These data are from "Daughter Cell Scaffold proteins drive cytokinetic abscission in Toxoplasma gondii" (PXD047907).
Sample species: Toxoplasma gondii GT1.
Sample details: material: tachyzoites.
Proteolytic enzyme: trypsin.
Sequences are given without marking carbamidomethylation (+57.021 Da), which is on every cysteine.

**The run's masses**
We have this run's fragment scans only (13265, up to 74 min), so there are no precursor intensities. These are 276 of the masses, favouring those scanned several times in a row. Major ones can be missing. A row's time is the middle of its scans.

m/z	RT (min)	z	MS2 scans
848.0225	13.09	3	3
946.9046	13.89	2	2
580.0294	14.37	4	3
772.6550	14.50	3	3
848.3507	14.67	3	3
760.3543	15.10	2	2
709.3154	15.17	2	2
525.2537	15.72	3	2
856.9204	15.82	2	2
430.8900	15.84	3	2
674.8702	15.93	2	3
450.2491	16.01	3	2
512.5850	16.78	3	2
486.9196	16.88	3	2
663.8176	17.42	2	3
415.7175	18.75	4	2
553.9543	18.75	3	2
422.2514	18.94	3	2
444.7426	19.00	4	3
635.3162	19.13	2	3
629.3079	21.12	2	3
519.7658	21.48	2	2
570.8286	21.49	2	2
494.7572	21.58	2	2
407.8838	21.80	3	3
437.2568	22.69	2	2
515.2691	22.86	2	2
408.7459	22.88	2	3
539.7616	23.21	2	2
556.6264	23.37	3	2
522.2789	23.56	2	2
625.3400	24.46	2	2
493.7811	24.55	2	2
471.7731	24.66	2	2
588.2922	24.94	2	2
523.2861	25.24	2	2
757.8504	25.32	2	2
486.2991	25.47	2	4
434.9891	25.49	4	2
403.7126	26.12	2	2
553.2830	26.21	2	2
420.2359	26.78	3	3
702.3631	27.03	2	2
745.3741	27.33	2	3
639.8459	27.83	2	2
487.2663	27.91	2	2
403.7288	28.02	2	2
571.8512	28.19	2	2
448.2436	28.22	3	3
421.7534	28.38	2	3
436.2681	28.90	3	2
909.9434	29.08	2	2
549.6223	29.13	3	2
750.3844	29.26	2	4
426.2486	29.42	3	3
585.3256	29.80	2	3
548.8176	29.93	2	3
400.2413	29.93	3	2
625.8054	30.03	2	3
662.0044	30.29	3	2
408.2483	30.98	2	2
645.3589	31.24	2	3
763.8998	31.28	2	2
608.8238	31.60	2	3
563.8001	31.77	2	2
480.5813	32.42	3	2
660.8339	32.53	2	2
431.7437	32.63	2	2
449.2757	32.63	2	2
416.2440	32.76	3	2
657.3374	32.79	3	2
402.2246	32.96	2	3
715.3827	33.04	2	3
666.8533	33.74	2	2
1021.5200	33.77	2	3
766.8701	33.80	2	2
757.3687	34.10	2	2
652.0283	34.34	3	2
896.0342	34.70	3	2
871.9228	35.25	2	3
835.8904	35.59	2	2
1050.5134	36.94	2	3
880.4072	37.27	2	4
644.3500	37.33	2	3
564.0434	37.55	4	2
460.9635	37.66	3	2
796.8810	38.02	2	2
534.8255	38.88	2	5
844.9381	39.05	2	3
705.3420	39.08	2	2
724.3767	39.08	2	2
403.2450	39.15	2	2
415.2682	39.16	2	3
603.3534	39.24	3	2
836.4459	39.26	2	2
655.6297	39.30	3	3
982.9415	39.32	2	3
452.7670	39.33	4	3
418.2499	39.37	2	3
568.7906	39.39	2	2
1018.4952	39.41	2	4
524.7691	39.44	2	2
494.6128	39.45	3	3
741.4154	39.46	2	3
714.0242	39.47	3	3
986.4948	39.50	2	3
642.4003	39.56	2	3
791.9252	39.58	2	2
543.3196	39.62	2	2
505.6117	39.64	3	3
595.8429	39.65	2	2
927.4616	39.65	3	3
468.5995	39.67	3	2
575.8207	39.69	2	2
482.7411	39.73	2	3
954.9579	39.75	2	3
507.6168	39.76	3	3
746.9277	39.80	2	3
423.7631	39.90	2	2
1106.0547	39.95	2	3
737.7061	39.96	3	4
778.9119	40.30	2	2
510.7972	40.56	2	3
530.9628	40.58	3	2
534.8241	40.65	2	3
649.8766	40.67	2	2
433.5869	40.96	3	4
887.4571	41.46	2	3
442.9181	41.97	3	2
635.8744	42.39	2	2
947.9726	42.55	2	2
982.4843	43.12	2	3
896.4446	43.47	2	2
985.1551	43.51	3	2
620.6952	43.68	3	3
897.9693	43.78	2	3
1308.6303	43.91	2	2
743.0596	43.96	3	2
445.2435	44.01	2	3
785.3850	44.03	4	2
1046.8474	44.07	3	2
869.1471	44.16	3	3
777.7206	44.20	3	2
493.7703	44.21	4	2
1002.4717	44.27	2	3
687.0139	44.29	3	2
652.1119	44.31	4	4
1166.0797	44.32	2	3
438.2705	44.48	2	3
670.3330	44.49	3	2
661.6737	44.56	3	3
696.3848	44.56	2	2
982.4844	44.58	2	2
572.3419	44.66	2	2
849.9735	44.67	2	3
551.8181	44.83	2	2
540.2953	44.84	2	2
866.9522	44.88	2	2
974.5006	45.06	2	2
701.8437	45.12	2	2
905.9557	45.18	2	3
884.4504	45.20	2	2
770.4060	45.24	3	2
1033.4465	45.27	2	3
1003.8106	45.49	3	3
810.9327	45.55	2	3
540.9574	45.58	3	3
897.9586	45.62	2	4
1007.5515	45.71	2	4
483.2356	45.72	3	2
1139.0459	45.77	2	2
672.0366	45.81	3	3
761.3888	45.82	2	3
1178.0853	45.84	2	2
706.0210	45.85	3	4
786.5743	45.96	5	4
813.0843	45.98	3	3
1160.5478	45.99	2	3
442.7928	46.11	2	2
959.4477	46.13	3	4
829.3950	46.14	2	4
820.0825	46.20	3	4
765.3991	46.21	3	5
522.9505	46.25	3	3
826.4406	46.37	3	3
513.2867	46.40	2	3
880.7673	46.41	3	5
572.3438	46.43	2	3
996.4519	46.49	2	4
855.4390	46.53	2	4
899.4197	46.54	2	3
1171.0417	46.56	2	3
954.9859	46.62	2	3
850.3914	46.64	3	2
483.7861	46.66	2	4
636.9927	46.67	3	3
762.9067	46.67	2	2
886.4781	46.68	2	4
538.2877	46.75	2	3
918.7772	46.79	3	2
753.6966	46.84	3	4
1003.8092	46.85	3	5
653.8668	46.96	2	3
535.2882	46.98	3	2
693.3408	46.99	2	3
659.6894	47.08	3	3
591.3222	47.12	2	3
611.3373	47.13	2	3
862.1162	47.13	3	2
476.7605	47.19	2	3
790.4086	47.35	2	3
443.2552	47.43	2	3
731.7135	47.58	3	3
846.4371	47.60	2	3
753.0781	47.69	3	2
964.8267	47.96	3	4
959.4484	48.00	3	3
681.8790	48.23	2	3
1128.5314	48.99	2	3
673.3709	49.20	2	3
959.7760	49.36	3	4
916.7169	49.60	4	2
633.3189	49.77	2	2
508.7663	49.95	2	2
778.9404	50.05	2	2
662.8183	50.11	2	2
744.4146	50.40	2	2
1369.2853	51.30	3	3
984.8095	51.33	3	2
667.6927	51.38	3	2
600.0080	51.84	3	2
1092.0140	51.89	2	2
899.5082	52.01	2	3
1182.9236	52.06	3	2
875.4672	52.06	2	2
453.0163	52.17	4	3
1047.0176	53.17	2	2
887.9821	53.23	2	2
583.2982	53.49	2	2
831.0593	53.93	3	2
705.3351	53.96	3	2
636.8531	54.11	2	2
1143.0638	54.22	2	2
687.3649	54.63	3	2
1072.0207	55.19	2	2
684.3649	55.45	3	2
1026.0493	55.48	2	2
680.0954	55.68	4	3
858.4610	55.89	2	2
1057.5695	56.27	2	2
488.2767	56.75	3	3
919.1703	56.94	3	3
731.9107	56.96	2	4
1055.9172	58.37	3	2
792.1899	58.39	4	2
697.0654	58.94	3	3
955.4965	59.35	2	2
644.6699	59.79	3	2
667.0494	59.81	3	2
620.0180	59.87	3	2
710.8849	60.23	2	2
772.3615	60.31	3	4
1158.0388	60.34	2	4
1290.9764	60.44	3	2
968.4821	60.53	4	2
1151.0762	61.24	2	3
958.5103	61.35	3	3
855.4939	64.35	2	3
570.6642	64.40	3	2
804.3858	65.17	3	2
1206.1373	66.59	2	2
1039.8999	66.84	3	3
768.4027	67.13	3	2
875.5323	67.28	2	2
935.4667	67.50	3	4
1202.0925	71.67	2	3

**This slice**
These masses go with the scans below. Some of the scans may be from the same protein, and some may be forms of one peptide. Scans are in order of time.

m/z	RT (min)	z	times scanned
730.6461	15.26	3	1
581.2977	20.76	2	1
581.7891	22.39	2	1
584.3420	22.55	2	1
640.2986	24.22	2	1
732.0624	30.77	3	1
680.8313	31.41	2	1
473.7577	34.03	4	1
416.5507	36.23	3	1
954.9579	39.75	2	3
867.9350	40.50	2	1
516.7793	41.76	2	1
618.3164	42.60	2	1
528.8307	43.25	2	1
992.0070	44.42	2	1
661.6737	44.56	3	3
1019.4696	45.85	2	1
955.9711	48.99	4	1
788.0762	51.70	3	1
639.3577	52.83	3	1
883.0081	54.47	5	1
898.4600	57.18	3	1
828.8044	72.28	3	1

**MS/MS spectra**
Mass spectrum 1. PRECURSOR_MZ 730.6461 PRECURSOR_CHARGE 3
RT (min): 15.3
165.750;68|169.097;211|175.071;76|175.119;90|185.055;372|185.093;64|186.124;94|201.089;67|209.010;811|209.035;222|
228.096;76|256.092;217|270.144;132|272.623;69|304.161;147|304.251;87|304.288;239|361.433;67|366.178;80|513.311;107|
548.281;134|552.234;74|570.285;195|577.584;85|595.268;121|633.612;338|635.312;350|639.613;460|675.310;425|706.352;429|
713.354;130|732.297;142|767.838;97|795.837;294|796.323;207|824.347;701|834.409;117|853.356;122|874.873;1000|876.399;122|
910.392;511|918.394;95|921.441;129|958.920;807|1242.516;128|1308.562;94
Assignment: not identified

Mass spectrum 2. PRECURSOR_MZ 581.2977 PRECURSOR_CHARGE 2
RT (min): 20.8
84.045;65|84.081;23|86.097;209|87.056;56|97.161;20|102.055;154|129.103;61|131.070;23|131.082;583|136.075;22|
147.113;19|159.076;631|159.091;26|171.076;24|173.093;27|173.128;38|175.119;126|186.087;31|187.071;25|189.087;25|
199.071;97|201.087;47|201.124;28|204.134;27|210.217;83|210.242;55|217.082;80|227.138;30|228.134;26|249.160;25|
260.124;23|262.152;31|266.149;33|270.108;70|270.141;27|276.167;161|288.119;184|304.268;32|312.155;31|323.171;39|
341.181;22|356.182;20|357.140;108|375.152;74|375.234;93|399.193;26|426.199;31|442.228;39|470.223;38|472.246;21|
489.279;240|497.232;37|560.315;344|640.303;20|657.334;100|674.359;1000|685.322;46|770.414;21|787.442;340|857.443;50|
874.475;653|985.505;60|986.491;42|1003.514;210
Assignment: SAESLNANVTR [99%]
Interpreted peaks:
mz,ion
84.045,imm. E-H2O
86.097,imm. L/I
87.056,imm. N
102.055,imm. E
131.082,a2
159.076,b2
173.093,internal-AE-CO
173.128,internal-SL-CO
175.119,y1
186.087,internal-NA
189.087,internal-ES-CO
199.071,internal-ES-H2O
201.087,internal-AE
201.124,internal-SL
217.082,internal-ES
228.134,internal-LN
260.124,a3
270.108,b3-H2O
276.167,y2
288.119,b3
357.140,b4-H2O
375.152,b4
375.234,y3
470.223,b5-H2O
489.279,y4
560.315,y5
657.334,y6-NH3
674.359,y6
770.414,y7-NH3
787.442,y7
857.443,y8-NH3
874.475,y8
985.505,y9-H2O
986.491,y9-NH3
1003.514,y9

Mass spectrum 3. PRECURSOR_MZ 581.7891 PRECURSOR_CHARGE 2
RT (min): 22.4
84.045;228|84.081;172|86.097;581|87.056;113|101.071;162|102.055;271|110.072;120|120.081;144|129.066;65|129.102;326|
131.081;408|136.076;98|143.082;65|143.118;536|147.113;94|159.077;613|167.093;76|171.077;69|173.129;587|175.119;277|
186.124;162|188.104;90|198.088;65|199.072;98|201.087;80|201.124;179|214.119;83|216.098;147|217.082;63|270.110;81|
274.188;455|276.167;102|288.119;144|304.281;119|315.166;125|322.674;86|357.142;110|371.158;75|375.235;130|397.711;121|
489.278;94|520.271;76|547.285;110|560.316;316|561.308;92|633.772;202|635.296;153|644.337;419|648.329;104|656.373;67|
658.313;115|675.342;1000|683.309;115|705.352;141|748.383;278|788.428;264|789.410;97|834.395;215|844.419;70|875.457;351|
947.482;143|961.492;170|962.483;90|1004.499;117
Relative to scan 2, this peptide measures about 0.98 Da heavier. Shared peaks include that scan's b2, b3, y1, y2, y3, y4 and y5. Shifted by that mass: scan 2's y6 to 675.342, y7 to 788.428, y8 to 875.457, y9 to 1004.499.
Assignment: SAESLN(deam)ANVTR [95%]
Interpreted peaks:
mz,ion
84.045,imm. E-H2O
86.097,imm. L/I
87.056,imm. N
102.055,imm. E
131.081,a2
159.077,b2
175.119,y1
270.110,b3-H2O
276.167,y2
288.119,b3
315.166,internal-NVT
357.142,b4-H2O
375.235,y3
489.278,y4
560.316,y5
658.313,y6-NH3
675.342,y6
788.428,y7
875.457,y8
1004.499,y9

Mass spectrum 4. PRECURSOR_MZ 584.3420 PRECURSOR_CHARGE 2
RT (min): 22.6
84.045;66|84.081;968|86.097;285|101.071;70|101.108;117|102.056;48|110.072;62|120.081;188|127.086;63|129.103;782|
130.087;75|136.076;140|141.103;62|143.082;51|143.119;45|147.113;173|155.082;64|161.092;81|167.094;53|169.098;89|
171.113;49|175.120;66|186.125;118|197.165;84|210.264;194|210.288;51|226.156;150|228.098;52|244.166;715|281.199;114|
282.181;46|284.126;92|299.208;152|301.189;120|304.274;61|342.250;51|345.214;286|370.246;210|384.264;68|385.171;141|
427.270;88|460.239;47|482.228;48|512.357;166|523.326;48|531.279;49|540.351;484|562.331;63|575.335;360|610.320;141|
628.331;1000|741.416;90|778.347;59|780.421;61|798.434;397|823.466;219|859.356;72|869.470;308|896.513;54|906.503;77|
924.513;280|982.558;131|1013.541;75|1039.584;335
Assignment: KGLAGIPADTPK [99%]
Interpreted peaks:
mz,ion
84.081,imm. K-NH3
86.097,imm. L/I
101.108,a1
129.103,y1-H2O
130.087,y1-NH3
143.119,internal-GL-CO
147.113,y1
169.098,b2-NH3
171.113,internal-GL
186.125,b2
226.156,y2-H2O
244.166,y2
281.199,b3-H2O
282.181,b3-NH3
284.126,internal-PAD
299.208,b3
342.250,a4
345.214,y3
370.246,b4
385.171,internal-PADT
427.270,b5
460.239,y4
482.228,internal-PADTP
512.357,a6
523.326,b6-NH3
531.279,y5
540.351,b6
575.335,p-H2O++
610.320,y6-H2O
628.331,y6
741.416,y7
780.421,y8-H2O
798.434,y8
823.466,b9
869.470,y9
906.503,b10-H2O
924.513,b10
982.558,y10
1039.584,y11

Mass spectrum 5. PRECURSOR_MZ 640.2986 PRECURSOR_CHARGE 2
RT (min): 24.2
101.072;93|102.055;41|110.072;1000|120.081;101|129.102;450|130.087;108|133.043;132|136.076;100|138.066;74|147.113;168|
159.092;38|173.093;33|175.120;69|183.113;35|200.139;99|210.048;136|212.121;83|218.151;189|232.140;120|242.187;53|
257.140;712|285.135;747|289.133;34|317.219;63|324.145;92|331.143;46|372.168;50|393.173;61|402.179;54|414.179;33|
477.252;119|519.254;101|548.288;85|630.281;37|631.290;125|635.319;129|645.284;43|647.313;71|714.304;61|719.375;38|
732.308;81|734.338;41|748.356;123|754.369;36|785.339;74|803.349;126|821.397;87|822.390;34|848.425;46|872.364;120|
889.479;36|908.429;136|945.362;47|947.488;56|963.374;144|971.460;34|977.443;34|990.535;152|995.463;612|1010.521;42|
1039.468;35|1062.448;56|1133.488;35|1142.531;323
Assignment: HFSSWSACVAK [99%]
Interpreted peaks:
mz,ion
110.072,imm. H
120.081,imm. F
129.102,y1-H2O
130.087,y1-NH3
133.043,imm. C(cam)
147.113,y1
159.092,imm. W
200.139,y2-H2O
218.151,y2
257.140,a2
285.135,b2
317.219,y3
331.143,internal-ACV
372.168,b3
393.173,b7-H2O++
402.179,b7++
477.252,y4
548.288,y5
631.290,p-H2O++
635.319,y6
645.284,b5
714.304,b6-H2O
732.308,b6
785.339,b7-H2O
803.349,b7
821.397,y7
908.429,y8
945.362,b8-H2O
963.374,b8
977.443,y9-H2O
995.463,y9
1062.448,b9
1133.488,b10
1142.531,y10

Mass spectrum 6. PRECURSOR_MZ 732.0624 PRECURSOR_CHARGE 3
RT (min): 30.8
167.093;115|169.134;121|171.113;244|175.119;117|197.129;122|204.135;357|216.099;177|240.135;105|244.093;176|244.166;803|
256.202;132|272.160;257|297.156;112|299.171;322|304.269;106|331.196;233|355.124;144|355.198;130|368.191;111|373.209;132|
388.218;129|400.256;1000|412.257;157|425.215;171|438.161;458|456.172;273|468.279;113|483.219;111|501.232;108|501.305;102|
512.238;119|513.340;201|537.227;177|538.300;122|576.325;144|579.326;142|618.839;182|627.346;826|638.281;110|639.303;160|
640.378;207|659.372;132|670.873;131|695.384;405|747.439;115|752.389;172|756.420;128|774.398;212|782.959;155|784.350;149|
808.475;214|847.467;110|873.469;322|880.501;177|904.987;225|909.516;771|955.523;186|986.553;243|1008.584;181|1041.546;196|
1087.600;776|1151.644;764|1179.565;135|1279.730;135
Assignment: LGSQDEATIKPVAQQDIPVGK [99%]
Interpreted peaks:
mz,ion
171.113,b2
204.135,y2
240.135,b3-H2O
299.171,internal-VAQ
368.191,b4-H2O
400.256,y4
483.219,b5-H2O
501.232,b5
513.340,y5
576.325,y11++
640.378,y12++
747.439,y14++
756.420,y7
782.959,y15++
784.350,b8-H2O
904.987,y17++
955.523,y9
1151.644,y11
1279.730,y12

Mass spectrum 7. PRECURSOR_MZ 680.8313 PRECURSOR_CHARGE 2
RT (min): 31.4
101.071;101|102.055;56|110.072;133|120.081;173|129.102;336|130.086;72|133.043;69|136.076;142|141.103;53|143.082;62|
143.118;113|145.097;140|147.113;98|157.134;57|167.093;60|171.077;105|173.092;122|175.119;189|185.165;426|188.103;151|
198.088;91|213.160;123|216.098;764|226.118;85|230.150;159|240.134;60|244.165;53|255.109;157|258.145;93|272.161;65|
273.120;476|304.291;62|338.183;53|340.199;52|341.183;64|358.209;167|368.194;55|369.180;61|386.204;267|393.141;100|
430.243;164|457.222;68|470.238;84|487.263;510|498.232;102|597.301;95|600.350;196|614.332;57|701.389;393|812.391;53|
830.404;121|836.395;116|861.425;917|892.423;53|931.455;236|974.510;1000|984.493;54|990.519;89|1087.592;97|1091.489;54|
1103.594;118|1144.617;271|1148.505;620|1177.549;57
Assignment: LVGCTESYIYR [99%]
Interpreted peaks:
mz,ion
102.055,imm. E
133.043,imm. C(cam)
136.076,imm. Y
175.119,y1
185.165,a2
213.160,b2
338.183,y2
457.222,y7-H2O++
597.301,y4-NH3
614.332,y4
812.391,y6-H2O
830.404,y6
931.455,y7
1091.489,y8
1148.505,y9
Likely interfering peptide: NTGIICTIGPASR, charge 2, m/z 680.36; its peaks: b2 216.098, b3 273.120, b4 386.204, y4 430.243, y5 487.263, y6 600.350, y8 861.425, y9 974.510, y10 1087.592, y11 1144.617

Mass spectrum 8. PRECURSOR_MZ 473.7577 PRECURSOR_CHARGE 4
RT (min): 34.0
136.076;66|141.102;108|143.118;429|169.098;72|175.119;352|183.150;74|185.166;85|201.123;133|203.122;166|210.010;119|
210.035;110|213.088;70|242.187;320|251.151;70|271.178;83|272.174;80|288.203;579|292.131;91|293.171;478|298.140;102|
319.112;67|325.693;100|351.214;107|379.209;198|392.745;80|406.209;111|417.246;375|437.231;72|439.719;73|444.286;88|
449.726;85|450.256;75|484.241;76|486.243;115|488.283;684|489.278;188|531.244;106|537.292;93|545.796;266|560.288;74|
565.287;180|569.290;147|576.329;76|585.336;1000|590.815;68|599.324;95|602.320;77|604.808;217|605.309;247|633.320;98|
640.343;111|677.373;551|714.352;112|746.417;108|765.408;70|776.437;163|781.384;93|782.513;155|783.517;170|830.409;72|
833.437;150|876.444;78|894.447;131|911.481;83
Assignment: GAIHWLSEKDAVPAEIR [99%]
Interpreted peaks:
mz,ion
141.102,internal-PA-CO
169.098,internal-PA
175.119,y1
201.123,internal-LS
251.151,internal-IH
271.178,y2-NH3
288.203,y2
293.171,y5++
298.140,internal-PAE
351.214,a4
379.209,b4
417.246,y3
437.231,internal-IHW
488.283,y4
537.292,a5
560.288,b10-H2O++
565.287,b5
569.290,b10++
585.336,y5
604.808,b11++
605.309,b11++ isotope
765.408,b7
876.444,b8-H2O
894.447,b8

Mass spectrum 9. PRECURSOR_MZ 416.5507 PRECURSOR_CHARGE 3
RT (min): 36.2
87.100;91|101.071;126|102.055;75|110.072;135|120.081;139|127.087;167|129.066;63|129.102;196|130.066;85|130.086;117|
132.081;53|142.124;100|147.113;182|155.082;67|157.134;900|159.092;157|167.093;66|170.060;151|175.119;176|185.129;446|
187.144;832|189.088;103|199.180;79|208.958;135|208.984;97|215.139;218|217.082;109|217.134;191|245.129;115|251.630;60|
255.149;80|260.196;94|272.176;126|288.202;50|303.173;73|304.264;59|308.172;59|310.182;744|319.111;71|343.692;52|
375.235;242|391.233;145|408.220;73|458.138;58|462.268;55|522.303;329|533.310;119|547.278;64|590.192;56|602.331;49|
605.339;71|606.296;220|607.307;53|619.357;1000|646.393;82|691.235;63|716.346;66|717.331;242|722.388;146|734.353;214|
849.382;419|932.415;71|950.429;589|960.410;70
Assignment: no confident match

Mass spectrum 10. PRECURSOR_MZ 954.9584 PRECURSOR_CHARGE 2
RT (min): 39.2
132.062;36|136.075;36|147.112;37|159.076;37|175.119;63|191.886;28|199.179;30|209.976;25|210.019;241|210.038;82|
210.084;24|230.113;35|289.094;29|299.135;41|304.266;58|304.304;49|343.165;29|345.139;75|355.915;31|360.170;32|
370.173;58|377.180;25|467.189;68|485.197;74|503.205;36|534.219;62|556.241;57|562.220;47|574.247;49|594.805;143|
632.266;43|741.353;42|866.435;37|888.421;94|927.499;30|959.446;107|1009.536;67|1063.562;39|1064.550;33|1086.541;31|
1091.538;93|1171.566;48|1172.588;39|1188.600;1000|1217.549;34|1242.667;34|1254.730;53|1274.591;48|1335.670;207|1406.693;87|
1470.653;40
Assignment: SAADSAAFPPQSSLQFER [99%]
Interpreted peaks:
mz,ion
159.076,b2
175.119,y1
230.113,b3
345.139,b4
377.180,internal-SAAF
485.197,b6-H2O
503.205,b6
556.241,b7-H2O
574.247,b7
594.805,y10++
866.435,y7
1091.538,y9
1171.566,y10-NH3
1188.600,y10
1217.549,b13
1335.670,y11
1406.693,y12

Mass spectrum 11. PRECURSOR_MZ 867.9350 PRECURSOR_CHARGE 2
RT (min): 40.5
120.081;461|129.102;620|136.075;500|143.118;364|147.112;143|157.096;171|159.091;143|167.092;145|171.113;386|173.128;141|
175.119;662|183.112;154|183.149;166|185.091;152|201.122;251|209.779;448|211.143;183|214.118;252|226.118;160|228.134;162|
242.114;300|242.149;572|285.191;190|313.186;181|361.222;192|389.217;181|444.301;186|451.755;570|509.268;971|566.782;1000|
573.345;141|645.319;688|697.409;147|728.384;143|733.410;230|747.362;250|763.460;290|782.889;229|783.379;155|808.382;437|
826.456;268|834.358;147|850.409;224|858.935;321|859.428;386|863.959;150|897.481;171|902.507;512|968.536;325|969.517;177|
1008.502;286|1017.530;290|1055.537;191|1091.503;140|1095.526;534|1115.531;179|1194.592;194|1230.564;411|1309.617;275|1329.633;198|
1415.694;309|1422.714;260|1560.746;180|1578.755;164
Assignment: GLAFVDDDSLEEIRR [99%]
Interpreted peaks:
mz,ion
120.081,imm. F
143.118,a2
171.113,b2
173.128,internal-SL-CO
175.119,y1
183.112,internal-SL-H2O
201.122,internal-SL
242.149,b3
361.222,a4
389.217,b4
444.301,y3
451.755,y7++
509.268,y8++
566.782,y9++
573.345,y4
747.362,y12++
782.889,y13++
858.935,p-H2O++
859.428,p-NH3++
902.507,y7
1017.530,y8
1115.531,y9-NH3
1230.564,y10-NH3
1329.633,y11-NH3
1560.746,b14

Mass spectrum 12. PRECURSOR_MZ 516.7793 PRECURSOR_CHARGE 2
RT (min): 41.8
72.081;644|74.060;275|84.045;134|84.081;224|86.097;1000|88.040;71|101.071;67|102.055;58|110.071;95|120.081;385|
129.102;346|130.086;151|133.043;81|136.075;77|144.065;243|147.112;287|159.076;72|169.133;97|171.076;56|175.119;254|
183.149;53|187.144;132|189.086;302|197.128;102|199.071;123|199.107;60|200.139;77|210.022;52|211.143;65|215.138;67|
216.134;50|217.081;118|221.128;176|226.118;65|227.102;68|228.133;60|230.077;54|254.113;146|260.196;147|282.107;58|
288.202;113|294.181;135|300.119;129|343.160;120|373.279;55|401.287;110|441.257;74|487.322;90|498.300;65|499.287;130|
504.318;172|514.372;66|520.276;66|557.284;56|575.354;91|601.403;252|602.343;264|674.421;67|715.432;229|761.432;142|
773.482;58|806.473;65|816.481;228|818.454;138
Assignment: (ac)-ATGCSLLIR [99%]
Interpreted peaks:
mz,ion
74.060,imm. T
86.097,imm. L/I
133.043,imm. C(cam)
175.119,y1
254.113,b3-H2O
288.202,y2
401.287,y3
514.372,y4
601.403,y5
761.432,y6
818.454,y7
Likely interfering peptide: DTTLDNLLK, charge 2, m/z 516.78; its peaks: y1 147.112, b2 217.081, y2 260.196, y3 373.279, y4 487.322, y6 715.432, y7 816.481

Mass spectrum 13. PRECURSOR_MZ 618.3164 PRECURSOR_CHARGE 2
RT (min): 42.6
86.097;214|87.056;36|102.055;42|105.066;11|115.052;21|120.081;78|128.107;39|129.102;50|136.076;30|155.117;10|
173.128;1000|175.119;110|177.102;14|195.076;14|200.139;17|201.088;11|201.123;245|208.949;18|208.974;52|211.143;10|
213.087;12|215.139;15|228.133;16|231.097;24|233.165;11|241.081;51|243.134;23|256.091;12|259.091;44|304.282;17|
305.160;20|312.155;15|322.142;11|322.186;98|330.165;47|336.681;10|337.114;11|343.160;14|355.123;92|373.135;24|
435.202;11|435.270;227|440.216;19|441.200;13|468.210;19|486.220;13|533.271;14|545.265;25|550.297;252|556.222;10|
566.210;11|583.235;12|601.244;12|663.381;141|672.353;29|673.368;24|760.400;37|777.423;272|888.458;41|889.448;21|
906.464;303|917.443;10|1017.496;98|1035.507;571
Assignment: SIEENLDLFR [99%]
Interpreted peaks:
mz,ion
86.097,imm. L/I
87.056,imm. N
102.055,imm. E
120.081,imm. F
173.128,a2
175.119,y1
200.139,internal-NL-CO
201.123,b2
215.139,internal-IE-CO
228.133,internal-NL
231.097,internal-EE-CO
241.081,internal-EE-H2O
243.134,internal-IE
259.091,internal-EE
305.160,y2-NH3
312.155,b3-H2O
322.186,y2
330.165,b3
343.160,internal-NLD
355.123,internal-EEN-H2O
373.135,internal-EEN
435.270,y3
441.200,b4-H2O
486.220,internal-IEEN
533.271,y4-NH3
550.297,y4
556.222,b5-NH3
663.381,y5
760.400,y6-NH3
777.423,y6
888.458,y7-H2O
906.464,y7
1017.496,y8-H2O
1035.507,y8

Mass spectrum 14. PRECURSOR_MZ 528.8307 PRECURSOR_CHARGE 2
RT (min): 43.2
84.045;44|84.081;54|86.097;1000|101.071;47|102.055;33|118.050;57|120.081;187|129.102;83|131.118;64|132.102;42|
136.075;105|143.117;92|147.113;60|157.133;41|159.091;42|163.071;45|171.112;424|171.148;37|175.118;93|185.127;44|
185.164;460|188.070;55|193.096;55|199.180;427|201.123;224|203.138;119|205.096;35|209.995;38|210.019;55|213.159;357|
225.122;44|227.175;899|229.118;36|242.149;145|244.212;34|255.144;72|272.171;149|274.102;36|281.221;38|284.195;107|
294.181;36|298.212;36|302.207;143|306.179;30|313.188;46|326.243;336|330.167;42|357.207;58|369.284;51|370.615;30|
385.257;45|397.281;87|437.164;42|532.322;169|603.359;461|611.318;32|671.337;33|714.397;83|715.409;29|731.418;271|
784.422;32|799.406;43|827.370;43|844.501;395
Assignment: LVLQAFLPR [99%]
Interpreted peaks:
mz,ion
84.045,imm. Q-NH3
86.097,imm. L/I
101.071,imm. Q
120.081,imm. F
175.118,y1
185.164,a2
213.159,b2
242.149,internal-LQ
255.144,y2-NH3
272.171,y2
313.188,internal-LQA
326.243,b3
385.257,y3
532.322,y4
603.359,y5
714.397,y6-NH3
731.418,y6
844.501,y7

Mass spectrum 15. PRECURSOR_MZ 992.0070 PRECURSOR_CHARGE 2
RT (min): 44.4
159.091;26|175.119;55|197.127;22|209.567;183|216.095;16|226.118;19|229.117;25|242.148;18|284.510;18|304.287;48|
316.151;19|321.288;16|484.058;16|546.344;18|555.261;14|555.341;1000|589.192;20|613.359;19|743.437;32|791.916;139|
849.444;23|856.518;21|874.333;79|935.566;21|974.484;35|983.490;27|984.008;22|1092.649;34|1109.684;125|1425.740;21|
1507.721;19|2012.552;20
Assignment: WVDGWDDPRLPTLSGLR [90%]
Interpreted peaks:
mz,ion
159.091,imm. W
175.119,y1
546.344,y10-H2O++
555.341,y10++
743.437,y7
791.916,y14++
856.518,y8
874.333,b7
983.490,p-NH3++
1092.649,y10-NH3
1109.684,y10

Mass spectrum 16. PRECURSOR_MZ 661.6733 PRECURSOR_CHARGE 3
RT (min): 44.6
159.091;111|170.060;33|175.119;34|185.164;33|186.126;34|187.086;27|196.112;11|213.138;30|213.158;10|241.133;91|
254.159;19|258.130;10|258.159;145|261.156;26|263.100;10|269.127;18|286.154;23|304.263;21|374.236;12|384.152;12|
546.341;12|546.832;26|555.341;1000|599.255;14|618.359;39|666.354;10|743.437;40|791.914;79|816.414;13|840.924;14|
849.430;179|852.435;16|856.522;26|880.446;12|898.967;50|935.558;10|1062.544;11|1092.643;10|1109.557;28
Same neutral mass as scan 15, in a different charge state and at about the same time. Shared peaks include scan 15's y1, y7, y8, y10++ and y14++.
Assignment: WVDGWDDPRLPTLSGLR [90%]
Interpreted peaks:
mz,ion
159.091,imm. W
175.119,y1
254.159,internal-PR
258.159,a2
286.154,b2
546.341,y10-H2O++
546.832,y10-NH3++
555.341,y10++
743.437,y7
791.914,y14++
840.924,y15-NH3++
849.430,y15++
856.522,y8
898.967,y16++
1092.643,y10-NH3

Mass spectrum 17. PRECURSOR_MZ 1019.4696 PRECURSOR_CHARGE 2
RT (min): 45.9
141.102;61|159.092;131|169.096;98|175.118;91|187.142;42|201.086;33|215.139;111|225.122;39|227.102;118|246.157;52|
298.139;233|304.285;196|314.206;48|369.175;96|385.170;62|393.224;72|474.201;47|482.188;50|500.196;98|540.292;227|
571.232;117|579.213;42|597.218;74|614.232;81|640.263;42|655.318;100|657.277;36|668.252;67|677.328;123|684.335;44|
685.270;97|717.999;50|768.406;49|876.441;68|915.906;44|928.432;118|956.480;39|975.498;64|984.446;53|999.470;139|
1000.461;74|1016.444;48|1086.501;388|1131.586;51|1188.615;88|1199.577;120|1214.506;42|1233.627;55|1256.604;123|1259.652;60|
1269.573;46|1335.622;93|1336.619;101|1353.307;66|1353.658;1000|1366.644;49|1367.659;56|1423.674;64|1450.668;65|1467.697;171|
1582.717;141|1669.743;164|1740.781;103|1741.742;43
Assignment: APEASDNPGLSACIDFFAR [99%]
Interpreted peaks:
mz,ion
141.102,a2
169.096,b2
175.118,y1
201.086,internal-EA
227.102,internal-PE
246.157,y2
298.139,b3
369.175,b4
385.170,internal-PEAS
393.224,y3
500.196,internal-PEASD
540.292,y4
571.232,b6
655.318,y5
657.277,a7
668.252,b7-NH3
677.328,y12++
685.270,b7
768.406,y6
928.432,y7
999.470,y8
1086.501,y9
1199.577,y10
1256.604,y11
1336.619,y12-NH3
1353.658,y12
1450.668,y13-NH3
1467.697,y13
1582.717,y14
1669.743,y15
1740.781,y16

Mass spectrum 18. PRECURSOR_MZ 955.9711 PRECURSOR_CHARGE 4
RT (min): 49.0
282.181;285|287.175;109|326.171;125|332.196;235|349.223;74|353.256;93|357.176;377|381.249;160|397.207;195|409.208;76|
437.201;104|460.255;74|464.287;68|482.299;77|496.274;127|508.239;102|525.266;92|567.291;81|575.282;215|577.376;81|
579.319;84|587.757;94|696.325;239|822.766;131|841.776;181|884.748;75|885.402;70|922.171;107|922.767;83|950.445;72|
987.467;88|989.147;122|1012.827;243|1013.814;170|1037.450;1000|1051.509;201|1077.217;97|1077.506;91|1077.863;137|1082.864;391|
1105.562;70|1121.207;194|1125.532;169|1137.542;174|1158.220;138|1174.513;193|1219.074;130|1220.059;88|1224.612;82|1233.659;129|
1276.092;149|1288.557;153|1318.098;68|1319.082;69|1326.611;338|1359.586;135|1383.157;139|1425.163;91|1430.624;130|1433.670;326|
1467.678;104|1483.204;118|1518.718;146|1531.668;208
Assignment: FAIQDPIAVTITNYGDKVETITAANHPEDESFGTR [99%]
Interpreted peaks:
mz,ion
282.181,internal-PIA
326.171,internal-DPI
332.196,b3
357.176,internal-IQD
381.249,internal-PIAV
397.207,internal-DPIA
460.255,b4
482.299,internal-PIAVT
567.291,y5
575.282,b5
587.757,y10++
696.325,y6
884.748,y24+++
987.467,y18++
989.147,y27+++
1012.827,y28+++
1037.450,y9
1051.509,y19++
1082.864,y30+++
1121.207,y31+++
1137.542,y21++
1174.513,y10
1219.074,y22++
1276.092,y23++
1288.557,y11
1318.098,y24-NH3++
1326.611,y24++
1359.586,y12
1383.157,y25++
1425.163,y26-NH3++
1430.624,y13
1433.670,y26++
1483.204,y27++
1518.718,y28++
1531.668,y14

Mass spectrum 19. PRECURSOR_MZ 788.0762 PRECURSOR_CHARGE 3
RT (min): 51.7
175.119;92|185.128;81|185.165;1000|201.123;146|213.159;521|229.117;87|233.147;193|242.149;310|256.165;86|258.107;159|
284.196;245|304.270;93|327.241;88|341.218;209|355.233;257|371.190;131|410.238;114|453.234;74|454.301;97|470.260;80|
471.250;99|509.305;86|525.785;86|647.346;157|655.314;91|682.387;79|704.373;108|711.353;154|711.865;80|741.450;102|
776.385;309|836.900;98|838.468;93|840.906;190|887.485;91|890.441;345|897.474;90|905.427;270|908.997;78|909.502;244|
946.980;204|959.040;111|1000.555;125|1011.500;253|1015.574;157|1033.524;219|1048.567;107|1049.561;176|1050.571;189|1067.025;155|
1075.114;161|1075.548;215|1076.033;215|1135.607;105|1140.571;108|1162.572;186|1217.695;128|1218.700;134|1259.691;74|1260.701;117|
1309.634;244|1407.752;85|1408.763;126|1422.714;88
Assignment: VLQEIVEELFEKEESQTGVR [99%]
Interpreted peaks:
mz,ion
175.119,y1
185.165,a2
201.123,internal-VE-CO
213.159,b2
229.117,internal-VE
242.149,internal-LQ
258.107,internal-QE
341.218,b3
371.190,internal-LQE
453.234,b4-NH3
470.260,b4
647.346,y6
655.314,y11++
711.865,y12++
776.385,y7
840.906,y14++
890.441,y15++
905.427,y8
946.980,y16++
1011.500,y17++
1033.524,y9
1067.025,y18-NH3++
1162.572,y10
1309.634,y11
1422.714,y12
Likely interfering peptide: VIAAVISDFVKPEIHPAIQVTL, charge 3, m/z 787.46; its peaks: y2 233.147, b3 284.196, b4 355.233, b5 454.301, y7 741.450, b10 1015.574

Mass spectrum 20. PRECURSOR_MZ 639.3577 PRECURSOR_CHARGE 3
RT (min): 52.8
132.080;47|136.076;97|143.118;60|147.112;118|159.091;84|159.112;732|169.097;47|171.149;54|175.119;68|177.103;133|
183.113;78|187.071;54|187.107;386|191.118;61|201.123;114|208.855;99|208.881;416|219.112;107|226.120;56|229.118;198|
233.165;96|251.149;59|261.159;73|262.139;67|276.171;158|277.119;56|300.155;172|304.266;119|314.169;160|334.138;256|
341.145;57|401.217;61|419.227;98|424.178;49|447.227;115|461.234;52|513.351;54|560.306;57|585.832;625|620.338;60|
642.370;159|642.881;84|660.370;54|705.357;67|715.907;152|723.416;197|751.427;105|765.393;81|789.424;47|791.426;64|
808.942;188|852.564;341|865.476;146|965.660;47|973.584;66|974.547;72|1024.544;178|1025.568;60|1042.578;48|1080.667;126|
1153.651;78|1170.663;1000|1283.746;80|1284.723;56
Assignment: SVLDAFLPVLRPQFADK [99%]
Interpreted peaks:
mz,ion
147.112,y1
159.112,a2
169.097,b2-H2O
187.071,internal-DA
187.107,b2
191.118,internal-AF-CO
201.123,internal-LD-CO
219.112,internal-AF
226.120,internal-PQ
229.118,internal-LD
233.165,internal-FL-CO
261.159,internal-FL
262.139,y2
300.155,internal-LDA
334.138,internal-DAF
585.832,y10++
642.370,y11++
705.357,y6
715.907,y12++
751.427,y13++
808.942,y14++
865.476,y15++
974.547,y8
1170.663,y10
1283.746,y11

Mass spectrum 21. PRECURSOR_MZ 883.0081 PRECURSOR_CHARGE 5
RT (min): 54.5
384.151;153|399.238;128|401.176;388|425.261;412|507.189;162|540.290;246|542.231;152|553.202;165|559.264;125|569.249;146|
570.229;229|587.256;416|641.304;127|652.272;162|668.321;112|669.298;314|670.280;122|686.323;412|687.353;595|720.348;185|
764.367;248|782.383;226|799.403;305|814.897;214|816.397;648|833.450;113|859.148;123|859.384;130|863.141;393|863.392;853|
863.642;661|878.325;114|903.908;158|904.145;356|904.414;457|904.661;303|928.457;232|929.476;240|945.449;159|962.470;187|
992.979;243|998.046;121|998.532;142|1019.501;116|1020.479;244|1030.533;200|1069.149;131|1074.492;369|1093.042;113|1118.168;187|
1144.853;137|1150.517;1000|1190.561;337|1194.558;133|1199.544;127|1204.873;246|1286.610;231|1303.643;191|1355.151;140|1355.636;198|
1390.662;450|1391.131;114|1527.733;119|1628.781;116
Assignment: TGNQWVIYPMYDYAHGQSDSIENITHSICTLEFDLHR [99%]
Interpreted peaks:
mz,ion
384.151,b4-NH3
399.238,internal-WVI
401.176,b4
425.261,y3
507.189,internal-PMYD
540.290,y4
559.264,a5
569.249,b5-H2O
570.229,b5-NH3
587.256,b5
669.298,b6-NH3
686.323,b6
687.353,y5
764.367,y12++
782.383,b7-NH3
799.403,b7
814.897,y13++
816.397,y6
928.457,y15++
929.476,y7
945.449,b8-NH3
962.470,b8
992.979,y16++
1030.533,y8
1074.492,b28+++
1093.042,y18++
1118.168,y28+++
1150.517,y29+++
1190.561,b10
1204.873,y30+++
1286.610,y22++
1303.643,y10
1390.662,y11
1527.733,y12
1628.781,y13

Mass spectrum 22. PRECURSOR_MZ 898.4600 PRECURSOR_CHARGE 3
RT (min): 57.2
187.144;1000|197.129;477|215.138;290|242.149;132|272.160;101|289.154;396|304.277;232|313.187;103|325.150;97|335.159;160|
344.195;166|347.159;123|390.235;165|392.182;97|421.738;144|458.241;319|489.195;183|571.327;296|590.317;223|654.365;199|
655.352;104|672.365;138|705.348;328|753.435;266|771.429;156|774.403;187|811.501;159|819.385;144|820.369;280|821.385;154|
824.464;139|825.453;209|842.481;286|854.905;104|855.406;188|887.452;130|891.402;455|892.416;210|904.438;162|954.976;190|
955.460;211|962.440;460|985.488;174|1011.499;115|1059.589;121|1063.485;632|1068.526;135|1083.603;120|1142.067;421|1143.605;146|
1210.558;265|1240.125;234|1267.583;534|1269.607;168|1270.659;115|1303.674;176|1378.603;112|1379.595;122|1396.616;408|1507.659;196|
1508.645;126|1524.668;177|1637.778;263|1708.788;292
Assignment: TLPVFNLTVALQEGFTAADDAEKDK [99%]
Interpreted peaks:
mz,ion
187.144,a2
197.129,b2-H2O
215.138,b2
242.149,internal-LQ
272.160,internal-TVA
313.187,internal-ALQ
344.195,internal-PVF
390.235,y3
458.241,internal-PVFN
571.327,internal-PVFNL
590.317,y5
654.365,b6-H2O
655.352,b6-NH3
672.365,b6
705.348,y6
819.385,y15++
820.369,y7
854.905,y16++
855.406,y16++ isotope
891.402,y8
904.438,y17++
954.976,y18++
962.440,y9
1011.499,y19++
1063.485,y10
1068.526,y20++
1142.067,y21++
1210.558,y11
1240.125,y23++
1267.583,y12
1378.603,y13-H2O
1379.595,y13-NH3
1396.616,y13
1507.659,y14-NH3
1524.668,y14
1637.778,y15
1708.788,y16

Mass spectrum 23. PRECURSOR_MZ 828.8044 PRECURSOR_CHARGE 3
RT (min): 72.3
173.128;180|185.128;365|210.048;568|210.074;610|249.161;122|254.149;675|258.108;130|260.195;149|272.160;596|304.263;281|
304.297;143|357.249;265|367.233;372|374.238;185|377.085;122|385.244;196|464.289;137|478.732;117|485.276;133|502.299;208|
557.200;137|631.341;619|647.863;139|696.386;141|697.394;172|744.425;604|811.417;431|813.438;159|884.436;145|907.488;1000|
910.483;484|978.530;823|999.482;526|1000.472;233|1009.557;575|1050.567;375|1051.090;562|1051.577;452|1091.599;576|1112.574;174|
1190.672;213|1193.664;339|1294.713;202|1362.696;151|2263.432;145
Assignment: LASLPPLSTVTDVVLAYIEQNLK [99%]
Interpreted peaks:
mz,ion
185.128,b2
254.149,b3-H2O
258.108,internal-EQ
260.195,y2
272.160,b3
357.249,a4
367.233,b4-H2O
374.238,y3
385.244,b4
464.289,b5-H2O
485.276,y4-NH3
502.299,y4
631.341,y5
744.425,y6
907.488,y7
978.530,y8
1050.567,y19++
1091.599,y9
1190.672,y10
1294.713,b13

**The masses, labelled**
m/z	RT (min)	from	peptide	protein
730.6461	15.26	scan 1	unassigned	-
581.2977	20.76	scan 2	SAESLNANVTR	60S ribosomal protein L13 (S7UXX9)
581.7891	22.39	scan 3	SAESLN(deam)ANVTR	60S ribosomal protein L13 (S7UXX9)
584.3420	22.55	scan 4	KGLAGIPADTPK	60S ribosomal protein L13 (S7UXX9)
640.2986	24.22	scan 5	HFSSWSACVAK	glutamine--tRNA ligase (S7V1H6)
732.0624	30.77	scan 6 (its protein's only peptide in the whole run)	LGSQDEATIKPVAQQDIPVGK	Rhoptry neck protein RON10 (A0A125YWP1) (rests on one peptide)
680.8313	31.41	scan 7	LVGCTESYIYR	Erythrocyte membrane pfemp3, related protein (S7WKR9)
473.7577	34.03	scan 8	GAIHWLSEKDAVPAEIR	glutamine--tRNA ligase (S7V1H6)
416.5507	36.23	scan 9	unassigned	-
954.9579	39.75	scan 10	SAADSAAFPPQSSLQFER	glutamine--tRNA ligase (S7V1H6)
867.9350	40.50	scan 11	GLAFVDDDSLEEIRR	glutamine--tRNA ligase (S7V1H6)
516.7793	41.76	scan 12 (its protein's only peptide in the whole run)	(ac)-ATGCSLLIR	RNA recognition motif-containing protein (A0A125YWZ3) (rests on one peptide)
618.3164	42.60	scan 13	SIEENLDLFR	glutamine--tRNA ligase (S7V1H6)
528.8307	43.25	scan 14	LVLQAFLPR	Erythrocyte membrane pfemp3, related protein (S7WKR9)
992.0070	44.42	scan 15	WVDGWDDPRLPTLSGLR	glutamine--tRNA ligase (S7V1H6)
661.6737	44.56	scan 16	WVDGWDDPRLPTLSGLR	glutamine--tRNA ligase (S7V1H6)
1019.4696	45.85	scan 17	APEASDNPGLSACIDFFAR	glutamine--tRNA ligase (S7V1H6)
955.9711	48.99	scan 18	FAIQDPIAVTITNYGDKVETITAANHPEDESFGTR	glutamine--tRNA ligase (S7V1H6)
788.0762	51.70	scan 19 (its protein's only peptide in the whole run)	VLQEIVEELFEKEESQTGVR	Phosphoacetylglucosamine mutase (S7UH29) (rests on one peptide)
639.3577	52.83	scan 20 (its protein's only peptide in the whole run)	SVLDAFLPVLRPQFADK	N-acyl-phosphatidylethanolamine-hydrolyzing phospholipase D family protein (S7VSP7) (rests on one peptide)
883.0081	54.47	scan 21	TGNQWVIYPMYDYAHGQSDSIENITHSICTLEFDLHR	glutamine--tRNA ligase (S7V1H6)
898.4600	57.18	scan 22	TLPVFNLTVALQEGFTAADDAEKDK	glutamine--tRNA ligase (S7V1H6)
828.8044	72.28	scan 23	LASLPPLSTVTDVVLAYIEQNLK	glutamine--tRNA ligase (S7V1H6)

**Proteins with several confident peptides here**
- Scans 2, 3 and 4: 2 peptides of 60S ribosomal protein L13 (TGGT1_263050, S7UXX9). These scans cover residues 247-257 and 276-287 of its 355 residues.
- Scans 5, 8, 10, 11, 13, 15, 16, 17, 18, 21, 22 and 23: 11 peptides of glutamine--tRNA ligase (TGGT1_217460, S7V1H6). These scans cover residues 14-36, 131-149, 198-208, 364-378, 396-405, 448-484, 527-543, 589-623, 701-717, 759-776 and 798-822 of its 860 residues.
- Scans 7 and 14: 2 peptides of Erythrocyte membrane pfemp3, related protein (TGGT1_268580, S7WKR9). These scans cover residues 212-220 and 354-364 of its 476 residues.